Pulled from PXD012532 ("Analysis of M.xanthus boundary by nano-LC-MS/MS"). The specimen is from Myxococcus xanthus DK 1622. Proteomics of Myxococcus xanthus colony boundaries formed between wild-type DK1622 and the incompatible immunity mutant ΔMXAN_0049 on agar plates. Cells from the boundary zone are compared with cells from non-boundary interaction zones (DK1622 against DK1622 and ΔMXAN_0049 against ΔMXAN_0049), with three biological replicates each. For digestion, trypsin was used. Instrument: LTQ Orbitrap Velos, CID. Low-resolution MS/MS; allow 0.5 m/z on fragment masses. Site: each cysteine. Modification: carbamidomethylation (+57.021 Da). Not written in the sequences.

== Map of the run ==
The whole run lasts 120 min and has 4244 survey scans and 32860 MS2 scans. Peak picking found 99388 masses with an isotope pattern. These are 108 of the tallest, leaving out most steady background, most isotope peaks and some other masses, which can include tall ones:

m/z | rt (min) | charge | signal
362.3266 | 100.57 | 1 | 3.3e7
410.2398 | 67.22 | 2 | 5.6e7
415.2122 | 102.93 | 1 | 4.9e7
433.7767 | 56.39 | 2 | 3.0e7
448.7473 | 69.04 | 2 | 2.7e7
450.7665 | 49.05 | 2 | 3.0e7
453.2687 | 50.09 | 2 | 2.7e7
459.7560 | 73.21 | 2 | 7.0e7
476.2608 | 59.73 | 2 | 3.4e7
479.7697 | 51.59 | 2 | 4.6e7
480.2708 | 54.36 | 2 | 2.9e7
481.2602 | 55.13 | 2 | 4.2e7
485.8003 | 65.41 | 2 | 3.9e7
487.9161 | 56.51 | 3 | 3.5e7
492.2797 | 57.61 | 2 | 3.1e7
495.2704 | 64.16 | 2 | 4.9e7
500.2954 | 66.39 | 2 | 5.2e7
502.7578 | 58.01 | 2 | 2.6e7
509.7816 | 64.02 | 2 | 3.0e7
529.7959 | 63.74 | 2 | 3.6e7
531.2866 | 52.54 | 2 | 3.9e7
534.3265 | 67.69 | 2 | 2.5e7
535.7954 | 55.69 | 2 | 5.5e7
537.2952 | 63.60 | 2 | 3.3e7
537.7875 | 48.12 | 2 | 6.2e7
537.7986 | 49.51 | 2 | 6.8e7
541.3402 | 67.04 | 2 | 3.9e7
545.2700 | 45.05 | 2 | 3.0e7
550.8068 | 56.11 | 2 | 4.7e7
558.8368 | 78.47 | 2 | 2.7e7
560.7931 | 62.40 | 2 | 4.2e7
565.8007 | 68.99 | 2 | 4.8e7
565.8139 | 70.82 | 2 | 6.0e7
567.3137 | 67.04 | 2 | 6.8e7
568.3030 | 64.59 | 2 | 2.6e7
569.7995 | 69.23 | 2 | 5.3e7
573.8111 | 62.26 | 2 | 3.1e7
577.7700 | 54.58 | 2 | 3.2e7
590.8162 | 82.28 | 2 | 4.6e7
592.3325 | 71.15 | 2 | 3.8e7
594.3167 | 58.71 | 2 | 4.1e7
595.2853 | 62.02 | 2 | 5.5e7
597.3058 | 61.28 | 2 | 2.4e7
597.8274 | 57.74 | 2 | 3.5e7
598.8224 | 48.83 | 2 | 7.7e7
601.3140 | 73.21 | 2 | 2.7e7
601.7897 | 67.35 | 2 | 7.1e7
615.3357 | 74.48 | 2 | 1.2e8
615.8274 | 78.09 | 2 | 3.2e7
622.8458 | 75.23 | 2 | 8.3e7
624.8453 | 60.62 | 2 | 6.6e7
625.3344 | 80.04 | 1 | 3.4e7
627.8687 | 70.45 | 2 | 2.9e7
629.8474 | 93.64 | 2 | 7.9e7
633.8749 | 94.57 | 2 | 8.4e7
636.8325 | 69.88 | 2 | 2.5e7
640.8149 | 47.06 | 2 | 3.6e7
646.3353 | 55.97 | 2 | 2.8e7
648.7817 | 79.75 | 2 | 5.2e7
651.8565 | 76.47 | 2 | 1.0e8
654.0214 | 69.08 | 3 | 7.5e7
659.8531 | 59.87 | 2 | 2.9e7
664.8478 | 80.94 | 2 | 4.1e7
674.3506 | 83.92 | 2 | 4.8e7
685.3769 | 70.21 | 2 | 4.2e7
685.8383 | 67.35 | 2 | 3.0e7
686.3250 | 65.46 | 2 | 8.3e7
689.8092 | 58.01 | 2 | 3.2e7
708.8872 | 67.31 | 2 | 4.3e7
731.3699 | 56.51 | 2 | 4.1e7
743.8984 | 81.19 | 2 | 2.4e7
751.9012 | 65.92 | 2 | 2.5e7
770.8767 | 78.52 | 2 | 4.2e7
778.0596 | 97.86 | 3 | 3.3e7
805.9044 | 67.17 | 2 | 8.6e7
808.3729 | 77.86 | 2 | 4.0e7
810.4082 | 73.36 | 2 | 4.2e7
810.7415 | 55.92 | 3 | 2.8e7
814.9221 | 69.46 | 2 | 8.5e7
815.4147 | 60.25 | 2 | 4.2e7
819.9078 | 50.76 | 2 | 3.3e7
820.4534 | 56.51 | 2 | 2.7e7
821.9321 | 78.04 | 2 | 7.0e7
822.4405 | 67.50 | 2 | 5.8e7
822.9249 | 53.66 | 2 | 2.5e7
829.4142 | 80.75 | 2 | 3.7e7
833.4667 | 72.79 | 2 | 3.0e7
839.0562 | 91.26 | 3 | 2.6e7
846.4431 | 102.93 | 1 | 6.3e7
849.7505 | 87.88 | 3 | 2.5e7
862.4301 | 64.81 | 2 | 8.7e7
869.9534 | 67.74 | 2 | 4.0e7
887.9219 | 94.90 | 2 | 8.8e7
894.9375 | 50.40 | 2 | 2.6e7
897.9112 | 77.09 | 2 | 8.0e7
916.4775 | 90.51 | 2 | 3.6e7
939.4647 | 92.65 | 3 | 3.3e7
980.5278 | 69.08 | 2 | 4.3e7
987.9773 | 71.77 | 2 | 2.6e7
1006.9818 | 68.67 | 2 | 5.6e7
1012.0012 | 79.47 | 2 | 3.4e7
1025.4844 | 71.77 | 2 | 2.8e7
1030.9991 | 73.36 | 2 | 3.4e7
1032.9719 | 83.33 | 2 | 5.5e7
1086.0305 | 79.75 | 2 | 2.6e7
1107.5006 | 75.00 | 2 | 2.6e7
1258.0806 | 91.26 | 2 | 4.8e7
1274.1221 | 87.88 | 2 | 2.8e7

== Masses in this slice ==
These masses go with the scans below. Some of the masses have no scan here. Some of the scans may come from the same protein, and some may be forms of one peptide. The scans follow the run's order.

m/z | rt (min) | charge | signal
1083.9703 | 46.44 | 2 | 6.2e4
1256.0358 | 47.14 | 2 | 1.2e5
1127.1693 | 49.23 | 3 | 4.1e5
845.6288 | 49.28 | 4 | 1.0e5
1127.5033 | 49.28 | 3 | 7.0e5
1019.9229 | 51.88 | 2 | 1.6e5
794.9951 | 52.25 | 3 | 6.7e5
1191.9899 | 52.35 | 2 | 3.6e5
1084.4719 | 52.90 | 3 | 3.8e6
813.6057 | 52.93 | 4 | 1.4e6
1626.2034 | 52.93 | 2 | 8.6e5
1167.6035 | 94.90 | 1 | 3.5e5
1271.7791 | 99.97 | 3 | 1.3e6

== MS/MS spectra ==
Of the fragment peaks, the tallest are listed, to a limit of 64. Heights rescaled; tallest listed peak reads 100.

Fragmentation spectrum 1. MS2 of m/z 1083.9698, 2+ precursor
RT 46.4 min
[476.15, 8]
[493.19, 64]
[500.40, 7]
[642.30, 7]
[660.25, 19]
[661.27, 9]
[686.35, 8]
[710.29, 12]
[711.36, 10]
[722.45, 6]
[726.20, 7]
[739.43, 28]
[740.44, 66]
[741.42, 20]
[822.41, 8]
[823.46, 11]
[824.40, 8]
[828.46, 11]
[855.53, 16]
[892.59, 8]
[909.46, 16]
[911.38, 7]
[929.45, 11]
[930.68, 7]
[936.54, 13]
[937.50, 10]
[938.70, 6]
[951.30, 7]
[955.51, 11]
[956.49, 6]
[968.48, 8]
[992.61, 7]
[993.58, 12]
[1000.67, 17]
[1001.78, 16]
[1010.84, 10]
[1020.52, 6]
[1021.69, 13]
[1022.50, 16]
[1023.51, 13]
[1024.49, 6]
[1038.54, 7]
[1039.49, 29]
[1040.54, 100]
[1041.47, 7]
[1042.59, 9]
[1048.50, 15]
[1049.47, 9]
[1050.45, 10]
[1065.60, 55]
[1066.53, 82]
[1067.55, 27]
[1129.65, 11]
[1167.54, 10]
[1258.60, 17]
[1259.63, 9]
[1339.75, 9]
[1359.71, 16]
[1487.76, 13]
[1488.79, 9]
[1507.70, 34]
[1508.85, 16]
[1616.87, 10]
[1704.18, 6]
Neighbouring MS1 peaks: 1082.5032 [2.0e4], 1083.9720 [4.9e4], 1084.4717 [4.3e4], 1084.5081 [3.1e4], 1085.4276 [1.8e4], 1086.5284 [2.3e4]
Best hit: KAAEMEPATAEETGAESSGATE
Confidence: 99%
Next best: n/a
Peak labels: 642.30 -> b6-H2O | 660.25 -> b6 | 661.27 -> b6 13C | 739.43 -> b7-H2O | 740.44 -> b7-NH3 | 741.42 -> b7-NH3 13C | 828.46 -> b8 | 909.46 -> y10 | 911.38 -> b9-H2O | 929.45 -> b9 | 1000.67 -> b10 | 1020.52 -> y11-H2O | 1038.54 -> y11 | 1129.65 -> b11 | 1167.54 -> y12 | 1258.60 -> b12 | 1259.63 -> b12 13C | 1339.75 -> y14 | 1359.71 -> b13 | 1487.76 -> b15 | 1488.79 -> b15 13C | 1507.70 -> y16 | 1508.85 -> y16 13C | 1616.87 -> b16

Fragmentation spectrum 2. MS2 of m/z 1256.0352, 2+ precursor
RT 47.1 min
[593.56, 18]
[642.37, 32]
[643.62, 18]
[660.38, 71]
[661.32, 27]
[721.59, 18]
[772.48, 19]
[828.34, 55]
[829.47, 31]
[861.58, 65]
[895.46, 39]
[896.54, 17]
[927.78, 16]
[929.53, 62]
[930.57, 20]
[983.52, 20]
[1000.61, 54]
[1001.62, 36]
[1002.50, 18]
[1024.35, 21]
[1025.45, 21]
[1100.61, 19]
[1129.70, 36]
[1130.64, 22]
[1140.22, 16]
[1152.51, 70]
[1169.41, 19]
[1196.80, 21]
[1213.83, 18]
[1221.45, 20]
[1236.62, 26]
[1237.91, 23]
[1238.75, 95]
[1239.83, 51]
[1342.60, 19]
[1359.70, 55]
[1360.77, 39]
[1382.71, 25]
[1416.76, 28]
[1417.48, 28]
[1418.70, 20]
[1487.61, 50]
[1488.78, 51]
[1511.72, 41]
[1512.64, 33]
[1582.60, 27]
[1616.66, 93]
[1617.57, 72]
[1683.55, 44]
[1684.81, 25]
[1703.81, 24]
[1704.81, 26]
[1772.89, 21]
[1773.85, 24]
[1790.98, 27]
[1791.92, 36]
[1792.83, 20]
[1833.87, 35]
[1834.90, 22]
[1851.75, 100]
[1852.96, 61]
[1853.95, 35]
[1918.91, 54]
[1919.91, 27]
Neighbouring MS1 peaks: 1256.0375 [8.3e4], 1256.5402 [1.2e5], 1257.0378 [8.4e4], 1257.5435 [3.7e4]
Against scan 1, this peptide measures about 344.13 Da heavier. Shared peaks include that scan's b6, b8, b9, b10, b11, b13, b15 and b16. Shifted by that mass: that scan's y11 to 1382.71 (y14 here), y12 to 1511.72 (y15 here), y14 to 1683.55 (y17 here), y16 to 1851.75 (y19 here).
Best hit: KAAEMEPATAEETGAESSGATESQE
Confidence: 99%
Next best: n/a
Peak labels: 593.56 -> y5 | 642.37 -> b6-H2O | 660.38 -> b6 | 661.32 -> b6 13C | 721.59 -> y7 | 828.34 -> b8 | 829.47 -> b8 13C | 895.46 -> y9 | 896.54 -> y9 13C | 929.53 -> b9 | 930.57 -> b9 13C | 983.52 -> b10-NH3 | 1000.61 -> b10 | 1001.62 -> b10 13C | 1024.35 -> y10 | 1129.70 -> b11 | 1130.64 -> b11 13C | 1152.51 -> y12 | 1236.62 -> y13-NH3 | 1342.60 -> b13-NH3 | 1359.70 -> b13 | 1360.77 -> b13 13C | 1382.71 -> y14 | 1416.76 -> b14 | 1487.61 -> b15 | 1488.78 -> b15 13C | 1511.72 -> y15 | 1512.64 -> y15 13C | 1582.60 -> y16 | 1616.66 -> b16 | 1617.57 -> b16 13C | 1683.55 -> y17 | 1703.81 -> b17 | 1704.81 -> b17 13C | 1772.89 -> b18-H2O | 1790.98 -> b18 | 1791.92 -> b18 13C | 1851.75 -> y19 | 1918.91 -> b20 | 1919.91 -> b20 13C

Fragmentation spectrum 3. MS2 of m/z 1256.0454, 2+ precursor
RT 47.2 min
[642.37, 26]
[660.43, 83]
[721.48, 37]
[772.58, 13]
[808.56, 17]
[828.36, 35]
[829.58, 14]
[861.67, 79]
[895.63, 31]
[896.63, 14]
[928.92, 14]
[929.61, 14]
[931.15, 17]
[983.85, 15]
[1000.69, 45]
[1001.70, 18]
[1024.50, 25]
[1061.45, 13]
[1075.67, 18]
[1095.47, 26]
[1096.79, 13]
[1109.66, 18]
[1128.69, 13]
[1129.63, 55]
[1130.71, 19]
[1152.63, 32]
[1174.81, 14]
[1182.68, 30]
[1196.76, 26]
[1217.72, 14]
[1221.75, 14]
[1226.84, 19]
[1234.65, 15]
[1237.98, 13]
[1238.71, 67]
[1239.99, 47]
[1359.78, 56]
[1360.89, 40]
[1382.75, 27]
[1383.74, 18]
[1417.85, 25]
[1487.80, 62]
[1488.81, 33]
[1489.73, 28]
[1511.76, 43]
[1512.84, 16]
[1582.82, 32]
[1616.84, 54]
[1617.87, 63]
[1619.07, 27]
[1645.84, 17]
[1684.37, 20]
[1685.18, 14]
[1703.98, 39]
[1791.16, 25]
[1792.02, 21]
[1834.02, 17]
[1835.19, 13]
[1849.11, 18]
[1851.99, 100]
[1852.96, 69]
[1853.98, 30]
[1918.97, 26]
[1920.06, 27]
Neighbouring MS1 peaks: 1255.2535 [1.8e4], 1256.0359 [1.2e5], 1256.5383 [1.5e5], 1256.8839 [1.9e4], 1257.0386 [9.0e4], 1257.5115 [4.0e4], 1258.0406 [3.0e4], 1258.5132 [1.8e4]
Same precursor as scan 2 and at about the same time. The peaks in common include that scan's y7, y9, y10, y12, y14, y15, y16 and y19.
Best hit: KAAEMEPATAEETGAESSGATESQE
Confidence: 99%
Next best: n/a
Peak labels: 642.37 -> b6-H2O | 660.43 -> b6 | 721.48 -> y7 | 808.56 -> y8 | 895.63 -> y9 | 896.63 -> y9 13C | 929.61 -> b9 | 1000.69 -> b10 | 1001.70 -> b10 13C | 1024.50 -> y10 | 1095.47 -> y11 | 1129.63 -> b11 | 1130.71 -> b11 13C | 1152.63 -> y12 | 1182.68 -> b24^2 | 1359.78 -> b13 | 1360.89 -> b13 13C | 1382.75 -> y14 | 1383.74 -> y14 13C | 1487.80 -> b15 | 1488.81 -> b15 13C | 1511.76 -> y15 | 1512.84 -> y15 13C | 1582.82 -> y16 | 1616.84 -> b16 | 1617.87 -> b16 13C | 1703.98 -> b17 | 1834.02 -> y19-H2O | 1835.19 -> y19-H2O 13C | 1851.99 -> y19 | 1852.96 -> y19 13C | 1918.97 -> b20 | 1920.06 -> b20 13C

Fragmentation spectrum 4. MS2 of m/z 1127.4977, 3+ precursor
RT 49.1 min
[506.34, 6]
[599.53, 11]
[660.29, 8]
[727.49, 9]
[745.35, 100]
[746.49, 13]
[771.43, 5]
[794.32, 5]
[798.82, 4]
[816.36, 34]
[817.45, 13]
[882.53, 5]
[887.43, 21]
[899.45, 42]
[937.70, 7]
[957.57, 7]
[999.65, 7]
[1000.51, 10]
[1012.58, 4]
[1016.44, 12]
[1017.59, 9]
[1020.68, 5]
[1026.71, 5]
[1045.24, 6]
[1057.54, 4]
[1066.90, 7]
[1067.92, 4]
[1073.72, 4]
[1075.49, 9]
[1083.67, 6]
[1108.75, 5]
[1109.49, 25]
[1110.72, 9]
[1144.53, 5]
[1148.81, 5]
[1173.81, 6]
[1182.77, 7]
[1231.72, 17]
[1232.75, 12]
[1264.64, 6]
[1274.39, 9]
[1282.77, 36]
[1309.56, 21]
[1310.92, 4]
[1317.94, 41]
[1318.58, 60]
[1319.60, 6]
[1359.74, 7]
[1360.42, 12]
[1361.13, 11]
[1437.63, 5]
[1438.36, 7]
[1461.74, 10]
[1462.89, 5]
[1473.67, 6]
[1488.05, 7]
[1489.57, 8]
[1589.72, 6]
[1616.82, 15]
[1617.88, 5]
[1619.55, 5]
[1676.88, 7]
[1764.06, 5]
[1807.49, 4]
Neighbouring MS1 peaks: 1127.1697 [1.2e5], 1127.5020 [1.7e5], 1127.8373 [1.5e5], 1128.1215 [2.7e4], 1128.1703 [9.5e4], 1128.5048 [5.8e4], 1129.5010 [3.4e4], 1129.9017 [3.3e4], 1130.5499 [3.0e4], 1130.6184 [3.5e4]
Best hit: KAAEMEPATAEETGAESSGATESQEAAPAATEEK with an M+1 precursor
Confidence: 75%
Next best: n/a
Peak labels: 506.34 -> y4 | 660.29 -> b6 | 745.35 -> y7 | 746.49 -> y7 13C | 816.36 -> y8 | 817.45 -> y8 13C | 882.53 -> y18^2 | 887.43 -> y9 | 1000.51 -> b10 | 1016.44 -> y10 | 1017.59 -> y10 13C | 1109.49 -> b23-H2O^2 | 1144.53 -> y11 | 1182.77 -> b24^2 | 1231.72 -> y12 | 1232.75 -> y12 13C | 1282.77 -> b26^2 | 1309.56 -> b27-NH3^2 or b27-H2O^2 | 1317.94 -> b27^2 | 1359.74 -> b13 | 1360.42 -> y28^2 or y13 | 1437.63 -> b30^2 | 1461.74 -> y14 | 1462.89 -> y14 13C | 1488.05 -> b31^2 | 1589.72 -> y16 | 1616.82 -> b16 | 1617.88 -> b16 13C | 1676.88 -> y17

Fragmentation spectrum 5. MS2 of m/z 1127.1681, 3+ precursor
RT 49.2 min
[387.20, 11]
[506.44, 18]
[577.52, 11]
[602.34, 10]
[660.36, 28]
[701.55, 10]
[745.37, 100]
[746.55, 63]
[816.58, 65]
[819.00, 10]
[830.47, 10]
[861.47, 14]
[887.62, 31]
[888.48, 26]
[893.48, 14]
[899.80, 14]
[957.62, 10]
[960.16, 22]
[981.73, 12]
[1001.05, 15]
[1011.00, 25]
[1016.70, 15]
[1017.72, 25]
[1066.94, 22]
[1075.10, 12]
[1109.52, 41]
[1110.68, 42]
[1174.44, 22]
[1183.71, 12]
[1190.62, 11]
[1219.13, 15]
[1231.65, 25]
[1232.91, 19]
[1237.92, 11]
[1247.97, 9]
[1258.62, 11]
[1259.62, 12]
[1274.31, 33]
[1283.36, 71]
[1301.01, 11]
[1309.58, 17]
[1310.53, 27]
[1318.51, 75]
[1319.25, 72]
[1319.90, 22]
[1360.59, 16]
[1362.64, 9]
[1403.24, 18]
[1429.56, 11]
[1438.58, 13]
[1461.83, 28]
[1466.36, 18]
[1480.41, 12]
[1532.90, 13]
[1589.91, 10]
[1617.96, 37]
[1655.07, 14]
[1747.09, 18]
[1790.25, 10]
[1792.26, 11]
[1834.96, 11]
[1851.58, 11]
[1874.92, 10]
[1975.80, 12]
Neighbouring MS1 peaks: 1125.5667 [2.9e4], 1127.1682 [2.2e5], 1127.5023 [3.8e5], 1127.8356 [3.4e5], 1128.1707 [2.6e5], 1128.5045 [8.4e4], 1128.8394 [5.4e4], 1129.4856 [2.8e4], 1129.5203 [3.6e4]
Against scan 2, the neutral mass is about 868.43 Da heavier. The peaks in common include that scan's b6. Shifted by that mass: scan 2's y5 to 1461.83 (y14 here), y7 to 1589.91 (y16 here).
Best hit: KAAEMEPATAEETGAESSGATESQEAAPAATEEK
Confidence: 90%
Next best: n/a
Peak labels: 506.44 -> y4 | 577.52 -> y5 | 660.36 -> b6 | 745.37 -> y7 | 746.55 -> y7 13C | 816.58 -> y8 | 887.62 -> y9 | 960.16 -> b20^2 | 1016.70 -> y10 | 1075.10 -> b22^2 | 1109.52 -> b23-H2O^2 | 1190.62 -> y24^2 | 1231.65 -> y12 | 1258.62 -> b12 | 1318.51 -> b27^2 | 1360.59 -> y13 or y28^2 | 1461.83 -> y14 | 1532.90 -> y15 | 1589.91 -> y16

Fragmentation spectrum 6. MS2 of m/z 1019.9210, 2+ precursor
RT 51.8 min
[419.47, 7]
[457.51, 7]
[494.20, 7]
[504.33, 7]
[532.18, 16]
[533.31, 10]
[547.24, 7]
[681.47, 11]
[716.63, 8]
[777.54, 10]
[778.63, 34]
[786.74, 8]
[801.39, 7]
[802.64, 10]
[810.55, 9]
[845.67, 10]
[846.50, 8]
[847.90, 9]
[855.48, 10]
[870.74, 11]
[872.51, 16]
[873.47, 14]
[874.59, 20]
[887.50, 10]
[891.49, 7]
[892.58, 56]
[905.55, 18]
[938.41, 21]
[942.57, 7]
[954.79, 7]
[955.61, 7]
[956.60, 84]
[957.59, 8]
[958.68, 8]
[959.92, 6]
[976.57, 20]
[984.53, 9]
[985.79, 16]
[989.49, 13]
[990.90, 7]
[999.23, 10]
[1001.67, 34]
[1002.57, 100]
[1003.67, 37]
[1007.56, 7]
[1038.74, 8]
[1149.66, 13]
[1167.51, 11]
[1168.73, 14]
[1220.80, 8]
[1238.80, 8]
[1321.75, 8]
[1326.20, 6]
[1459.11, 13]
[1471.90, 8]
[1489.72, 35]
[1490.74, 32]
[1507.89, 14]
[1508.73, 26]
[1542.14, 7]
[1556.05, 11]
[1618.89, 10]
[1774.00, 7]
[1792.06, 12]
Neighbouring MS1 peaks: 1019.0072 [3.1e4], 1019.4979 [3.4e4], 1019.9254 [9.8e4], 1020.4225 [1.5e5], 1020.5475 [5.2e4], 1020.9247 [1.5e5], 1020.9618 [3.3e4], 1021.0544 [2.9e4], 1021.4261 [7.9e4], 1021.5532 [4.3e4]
Best hit: AAEMEPATAEETGAESSGATE
Confidence: 35%
Next best: n/a
Peak labels: 504.33 -> a5 | 532.18 -> b5 | 801.39 -> b8 | 872.51 -> b9 | 891.49 -> y10-H2O | 1001.67 -> b10 | 1038.74 -> y11 | 1149.66 -> y12-H2O | 1167.51 -> y12 | 1220.80 -> y13-H2O | 1238.80 -> y13 | 1321.75 -> y14-H2O | 1507.89 -> y16 | 1618.89 -> y17-H2O

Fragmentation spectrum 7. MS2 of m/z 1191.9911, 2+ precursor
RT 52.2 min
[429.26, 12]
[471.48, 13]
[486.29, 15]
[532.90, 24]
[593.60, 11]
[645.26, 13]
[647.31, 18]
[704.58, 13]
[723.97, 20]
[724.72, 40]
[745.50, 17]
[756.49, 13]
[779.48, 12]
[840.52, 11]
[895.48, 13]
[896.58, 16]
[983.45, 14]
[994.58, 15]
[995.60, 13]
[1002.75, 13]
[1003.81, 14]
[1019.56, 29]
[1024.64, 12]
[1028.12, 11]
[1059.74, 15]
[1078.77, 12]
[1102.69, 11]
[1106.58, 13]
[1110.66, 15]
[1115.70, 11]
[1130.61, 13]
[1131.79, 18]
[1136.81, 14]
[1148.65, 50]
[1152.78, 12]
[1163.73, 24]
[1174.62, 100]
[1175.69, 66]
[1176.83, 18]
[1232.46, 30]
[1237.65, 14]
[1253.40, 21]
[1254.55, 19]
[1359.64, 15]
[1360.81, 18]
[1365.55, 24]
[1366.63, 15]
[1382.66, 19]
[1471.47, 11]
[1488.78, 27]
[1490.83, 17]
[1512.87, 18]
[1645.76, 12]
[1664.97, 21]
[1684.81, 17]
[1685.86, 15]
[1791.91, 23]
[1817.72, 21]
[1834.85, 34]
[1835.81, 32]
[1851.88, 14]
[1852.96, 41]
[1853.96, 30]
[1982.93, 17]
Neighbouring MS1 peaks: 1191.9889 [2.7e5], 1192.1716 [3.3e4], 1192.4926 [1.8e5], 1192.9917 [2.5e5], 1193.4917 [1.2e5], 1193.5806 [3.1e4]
Relative to scan 2, this peptide measures about 128.09 Da lighter. The peaks in common include scan 2's y9, y10, y12, y14 and y19. Moved by the same mass: that scan's b15 to 1359.64 (b14 here), b16 to 1488.78 (b15 here).
Best hit: AAEMEPATAEETGAESSGATESQE
Confidence: 85%
Next best: n/a
Peak labels: 647.31 -> y6-NH3 | 895.48 -> y9 | 983.45 -> b10-H2O | 1024.64 -> y10 | 1102.69 -> a11 | 1130.61 -> b11 | 1152.78 -> y12 | 1253.40 -> y13 | 1254.55 -> y13 13C | 1359.64 -> b14 | 1365.55 -> y14-NH3 | 1366.63 -> y14-NH3 13C | 1382.66 -> y14 | 1488.78 -> b15 | 1834.85 -> y19-NH3 | 1835.81 -> y19-NH3 13C | 1851.88 -> y19

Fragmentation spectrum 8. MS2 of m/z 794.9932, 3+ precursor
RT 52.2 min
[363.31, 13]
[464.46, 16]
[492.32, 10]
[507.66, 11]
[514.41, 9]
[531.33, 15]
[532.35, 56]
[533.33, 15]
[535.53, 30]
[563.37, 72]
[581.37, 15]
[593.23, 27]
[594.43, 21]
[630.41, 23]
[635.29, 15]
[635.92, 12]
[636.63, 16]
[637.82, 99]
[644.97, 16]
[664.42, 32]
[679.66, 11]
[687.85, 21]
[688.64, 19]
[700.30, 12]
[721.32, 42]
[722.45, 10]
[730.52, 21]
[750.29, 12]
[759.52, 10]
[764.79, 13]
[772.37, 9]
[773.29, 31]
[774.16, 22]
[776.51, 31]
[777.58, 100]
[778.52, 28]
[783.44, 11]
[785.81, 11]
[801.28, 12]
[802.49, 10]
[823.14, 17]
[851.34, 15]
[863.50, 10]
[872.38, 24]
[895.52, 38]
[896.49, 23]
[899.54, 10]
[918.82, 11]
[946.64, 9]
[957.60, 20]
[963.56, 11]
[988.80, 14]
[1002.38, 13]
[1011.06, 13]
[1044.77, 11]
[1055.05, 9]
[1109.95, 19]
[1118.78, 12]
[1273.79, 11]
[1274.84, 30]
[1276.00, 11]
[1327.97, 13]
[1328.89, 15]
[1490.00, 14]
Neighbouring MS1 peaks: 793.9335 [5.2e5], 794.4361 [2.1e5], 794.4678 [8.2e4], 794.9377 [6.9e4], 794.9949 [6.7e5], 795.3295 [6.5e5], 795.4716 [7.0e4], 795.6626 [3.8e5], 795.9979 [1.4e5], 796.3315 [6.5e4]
Against scan 2, this peptide measures about 128.10 Da lighter. The peaks in common include that scan's y5, y7 and y9. Shifted by that mass: scan 2's b6 to 532.35 (b5 here), b8 to 700.30 (b7 here), b9 to 801.28 (b8 here), b10 to 872.38 (b9 here).
Best hit: AAEMEPATAEETGAESSGATESQE
Confidence: 90%
Next best: n/a
Peak labels: 363.31 -> y3 | 492.32 -> y4 | 532.35 -> b5 | 533.33 -> b5 13C | 593.23 -> y5 | 635.92 -> b13-H2O^2 | 644.97 -> b13^2 | 664.42 -> y6 | 700.30 -> b7 | 721.32 -> y7 | 722.45 -> y7 13C | 783.44 -> b8-H2O | 801.28 -> b8 | 823.14 -> b17-H2O^2 | 872.38 -> b9 | 895.52 -> y9 | 896.49 -> y9 13C | 946.64 -> b20^2 | 1011.06 -> b21^2 | 1118.78 -> b23^2

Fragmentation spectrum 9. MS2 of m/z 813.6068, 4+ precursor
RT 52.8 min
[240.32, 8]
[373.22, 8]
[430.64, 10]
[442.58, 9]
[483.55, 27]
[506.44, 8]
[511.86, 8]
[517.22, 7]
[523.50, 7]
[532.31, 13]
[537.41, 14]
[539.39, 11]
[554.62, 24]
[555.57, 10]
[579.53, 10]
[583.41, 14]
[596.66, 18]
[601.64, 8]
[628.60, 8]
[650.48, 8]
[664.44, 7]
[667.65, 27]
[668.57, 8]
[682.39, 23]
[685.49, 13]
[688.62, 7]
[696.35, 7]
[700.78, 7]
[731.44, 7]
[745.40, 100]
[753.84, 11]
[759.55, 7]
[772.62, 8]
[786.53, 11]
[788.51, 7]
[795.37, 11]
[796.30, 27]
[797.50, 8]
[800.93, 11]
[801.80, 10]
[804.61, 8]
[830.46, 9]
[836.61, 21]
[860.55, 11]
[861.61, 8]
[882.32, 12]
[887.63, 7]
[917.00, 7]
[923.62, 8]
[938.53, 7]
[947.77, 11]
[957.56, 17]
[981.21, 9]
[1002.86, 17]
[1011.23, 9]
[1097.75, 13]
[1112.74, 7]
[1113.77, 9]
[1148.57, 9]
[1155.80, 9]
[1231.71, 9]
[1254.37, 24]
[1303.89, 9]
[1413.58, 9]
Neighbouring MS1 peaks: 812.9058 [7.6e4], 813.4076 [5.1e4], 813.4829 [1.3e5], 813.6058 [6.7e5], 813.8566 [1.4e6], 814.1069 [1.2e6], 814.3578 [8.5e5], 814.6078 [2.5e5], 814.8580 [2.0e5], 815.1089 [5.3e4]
Compared with scan 5, this peptide measures about 128.08 Da lighter. Recurring here: scan 5's y4, y7 and y9. Moved by the same mass, divided by the ion's charge: scan 5's b6 to 532.31 (b5 here), b27^2 to 1254.37 (b26^2 here).
Best hit: AAEMEPATAEETGAESSGATESQEAAPAATEEK
Confidence: 90%
Next best: n/a
Peak labels: 373.22 -> y7^2 | 506.44 -> y4 | 532.31 -> b5 | 682.39 -> b7-H2O | 731.44 -> y14^2 | 745.40 -> y7 | 786.53 -> y16-H2O^2 | 788.51 -> b16^2 | 795.37 -> y16^2 | 860.55 -> b18^2 | 882.32 -> y18^2 | 887.63 -> y9 | 1011.23 -> y21^2 or b21^2 | 1231.71 -> y12 or b12 | 1254.37 -> b26^2

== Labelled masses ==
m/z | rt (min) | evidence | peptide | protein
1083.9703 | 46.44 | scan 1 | KAAEMEPATAEETGAESSGATE | Lipoprotein (Q1D2L1)
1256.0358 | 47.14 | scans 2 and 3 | KAAEMEPATAEETGAESSGATESQE | Lipoprotein (Q1D2L1)
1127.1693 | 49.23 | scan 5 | KAAEMEPATAEETGAESSGATESQEAAPAATEEK | Lipoprotein (Q1D2L1)
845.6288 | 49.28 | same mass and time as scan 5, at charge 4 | KAAEMEPATAEETGAESSGATESQEAAPAATEEK | Lipoprotein (Q1D2L1)
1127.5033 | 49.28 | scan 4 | KAAEMEPATAEETGAESSGATESQEAAPAATEEK with an M+1 precursor (uncertain) | Lipoprotein (Q1D2L1), if the peptide is right
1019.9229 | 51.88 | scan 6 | AAEMEPATAEETGAESSGATE (only a guess) | Lipoprotein (Q1D2L1), if the peptide is right
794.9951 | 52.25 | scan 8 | AAEMEPATAEETGAESSGATESQE | Lipoprotein (Q1D2L1)
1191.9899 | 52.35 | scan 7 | AAEMEPATAEETGAESSGATESQE | Lipoprotein (Q1D2L1)
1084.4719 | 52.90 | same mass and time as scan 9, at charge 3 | AAEMEPATAEETGAESSGATESQEAAPAATEEK | Lipoprotein (Q1D2L1)
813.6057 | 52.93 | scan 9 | AAEMEPATAEETGAESSGATESQEAAPAATEEK | Lipoprotein (Q1D2L1)
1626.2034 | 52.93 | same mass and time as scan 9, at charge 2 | AAEMEPATAEETGAESSGATESQEAAPAATEEK | Lipoprotein (Q1D2L1)
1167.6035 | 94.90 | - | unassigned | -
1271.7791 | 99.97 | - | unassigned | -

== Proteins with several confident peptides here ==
- Scans 1, 2, 3, 5, 7, 8 and 9: 5 peptides of Lipoprotein (MXAN_4956, Q1D2L1). These scans cover residues 45-78 of its 100 residues. Scans 4 and 6 may belong here too.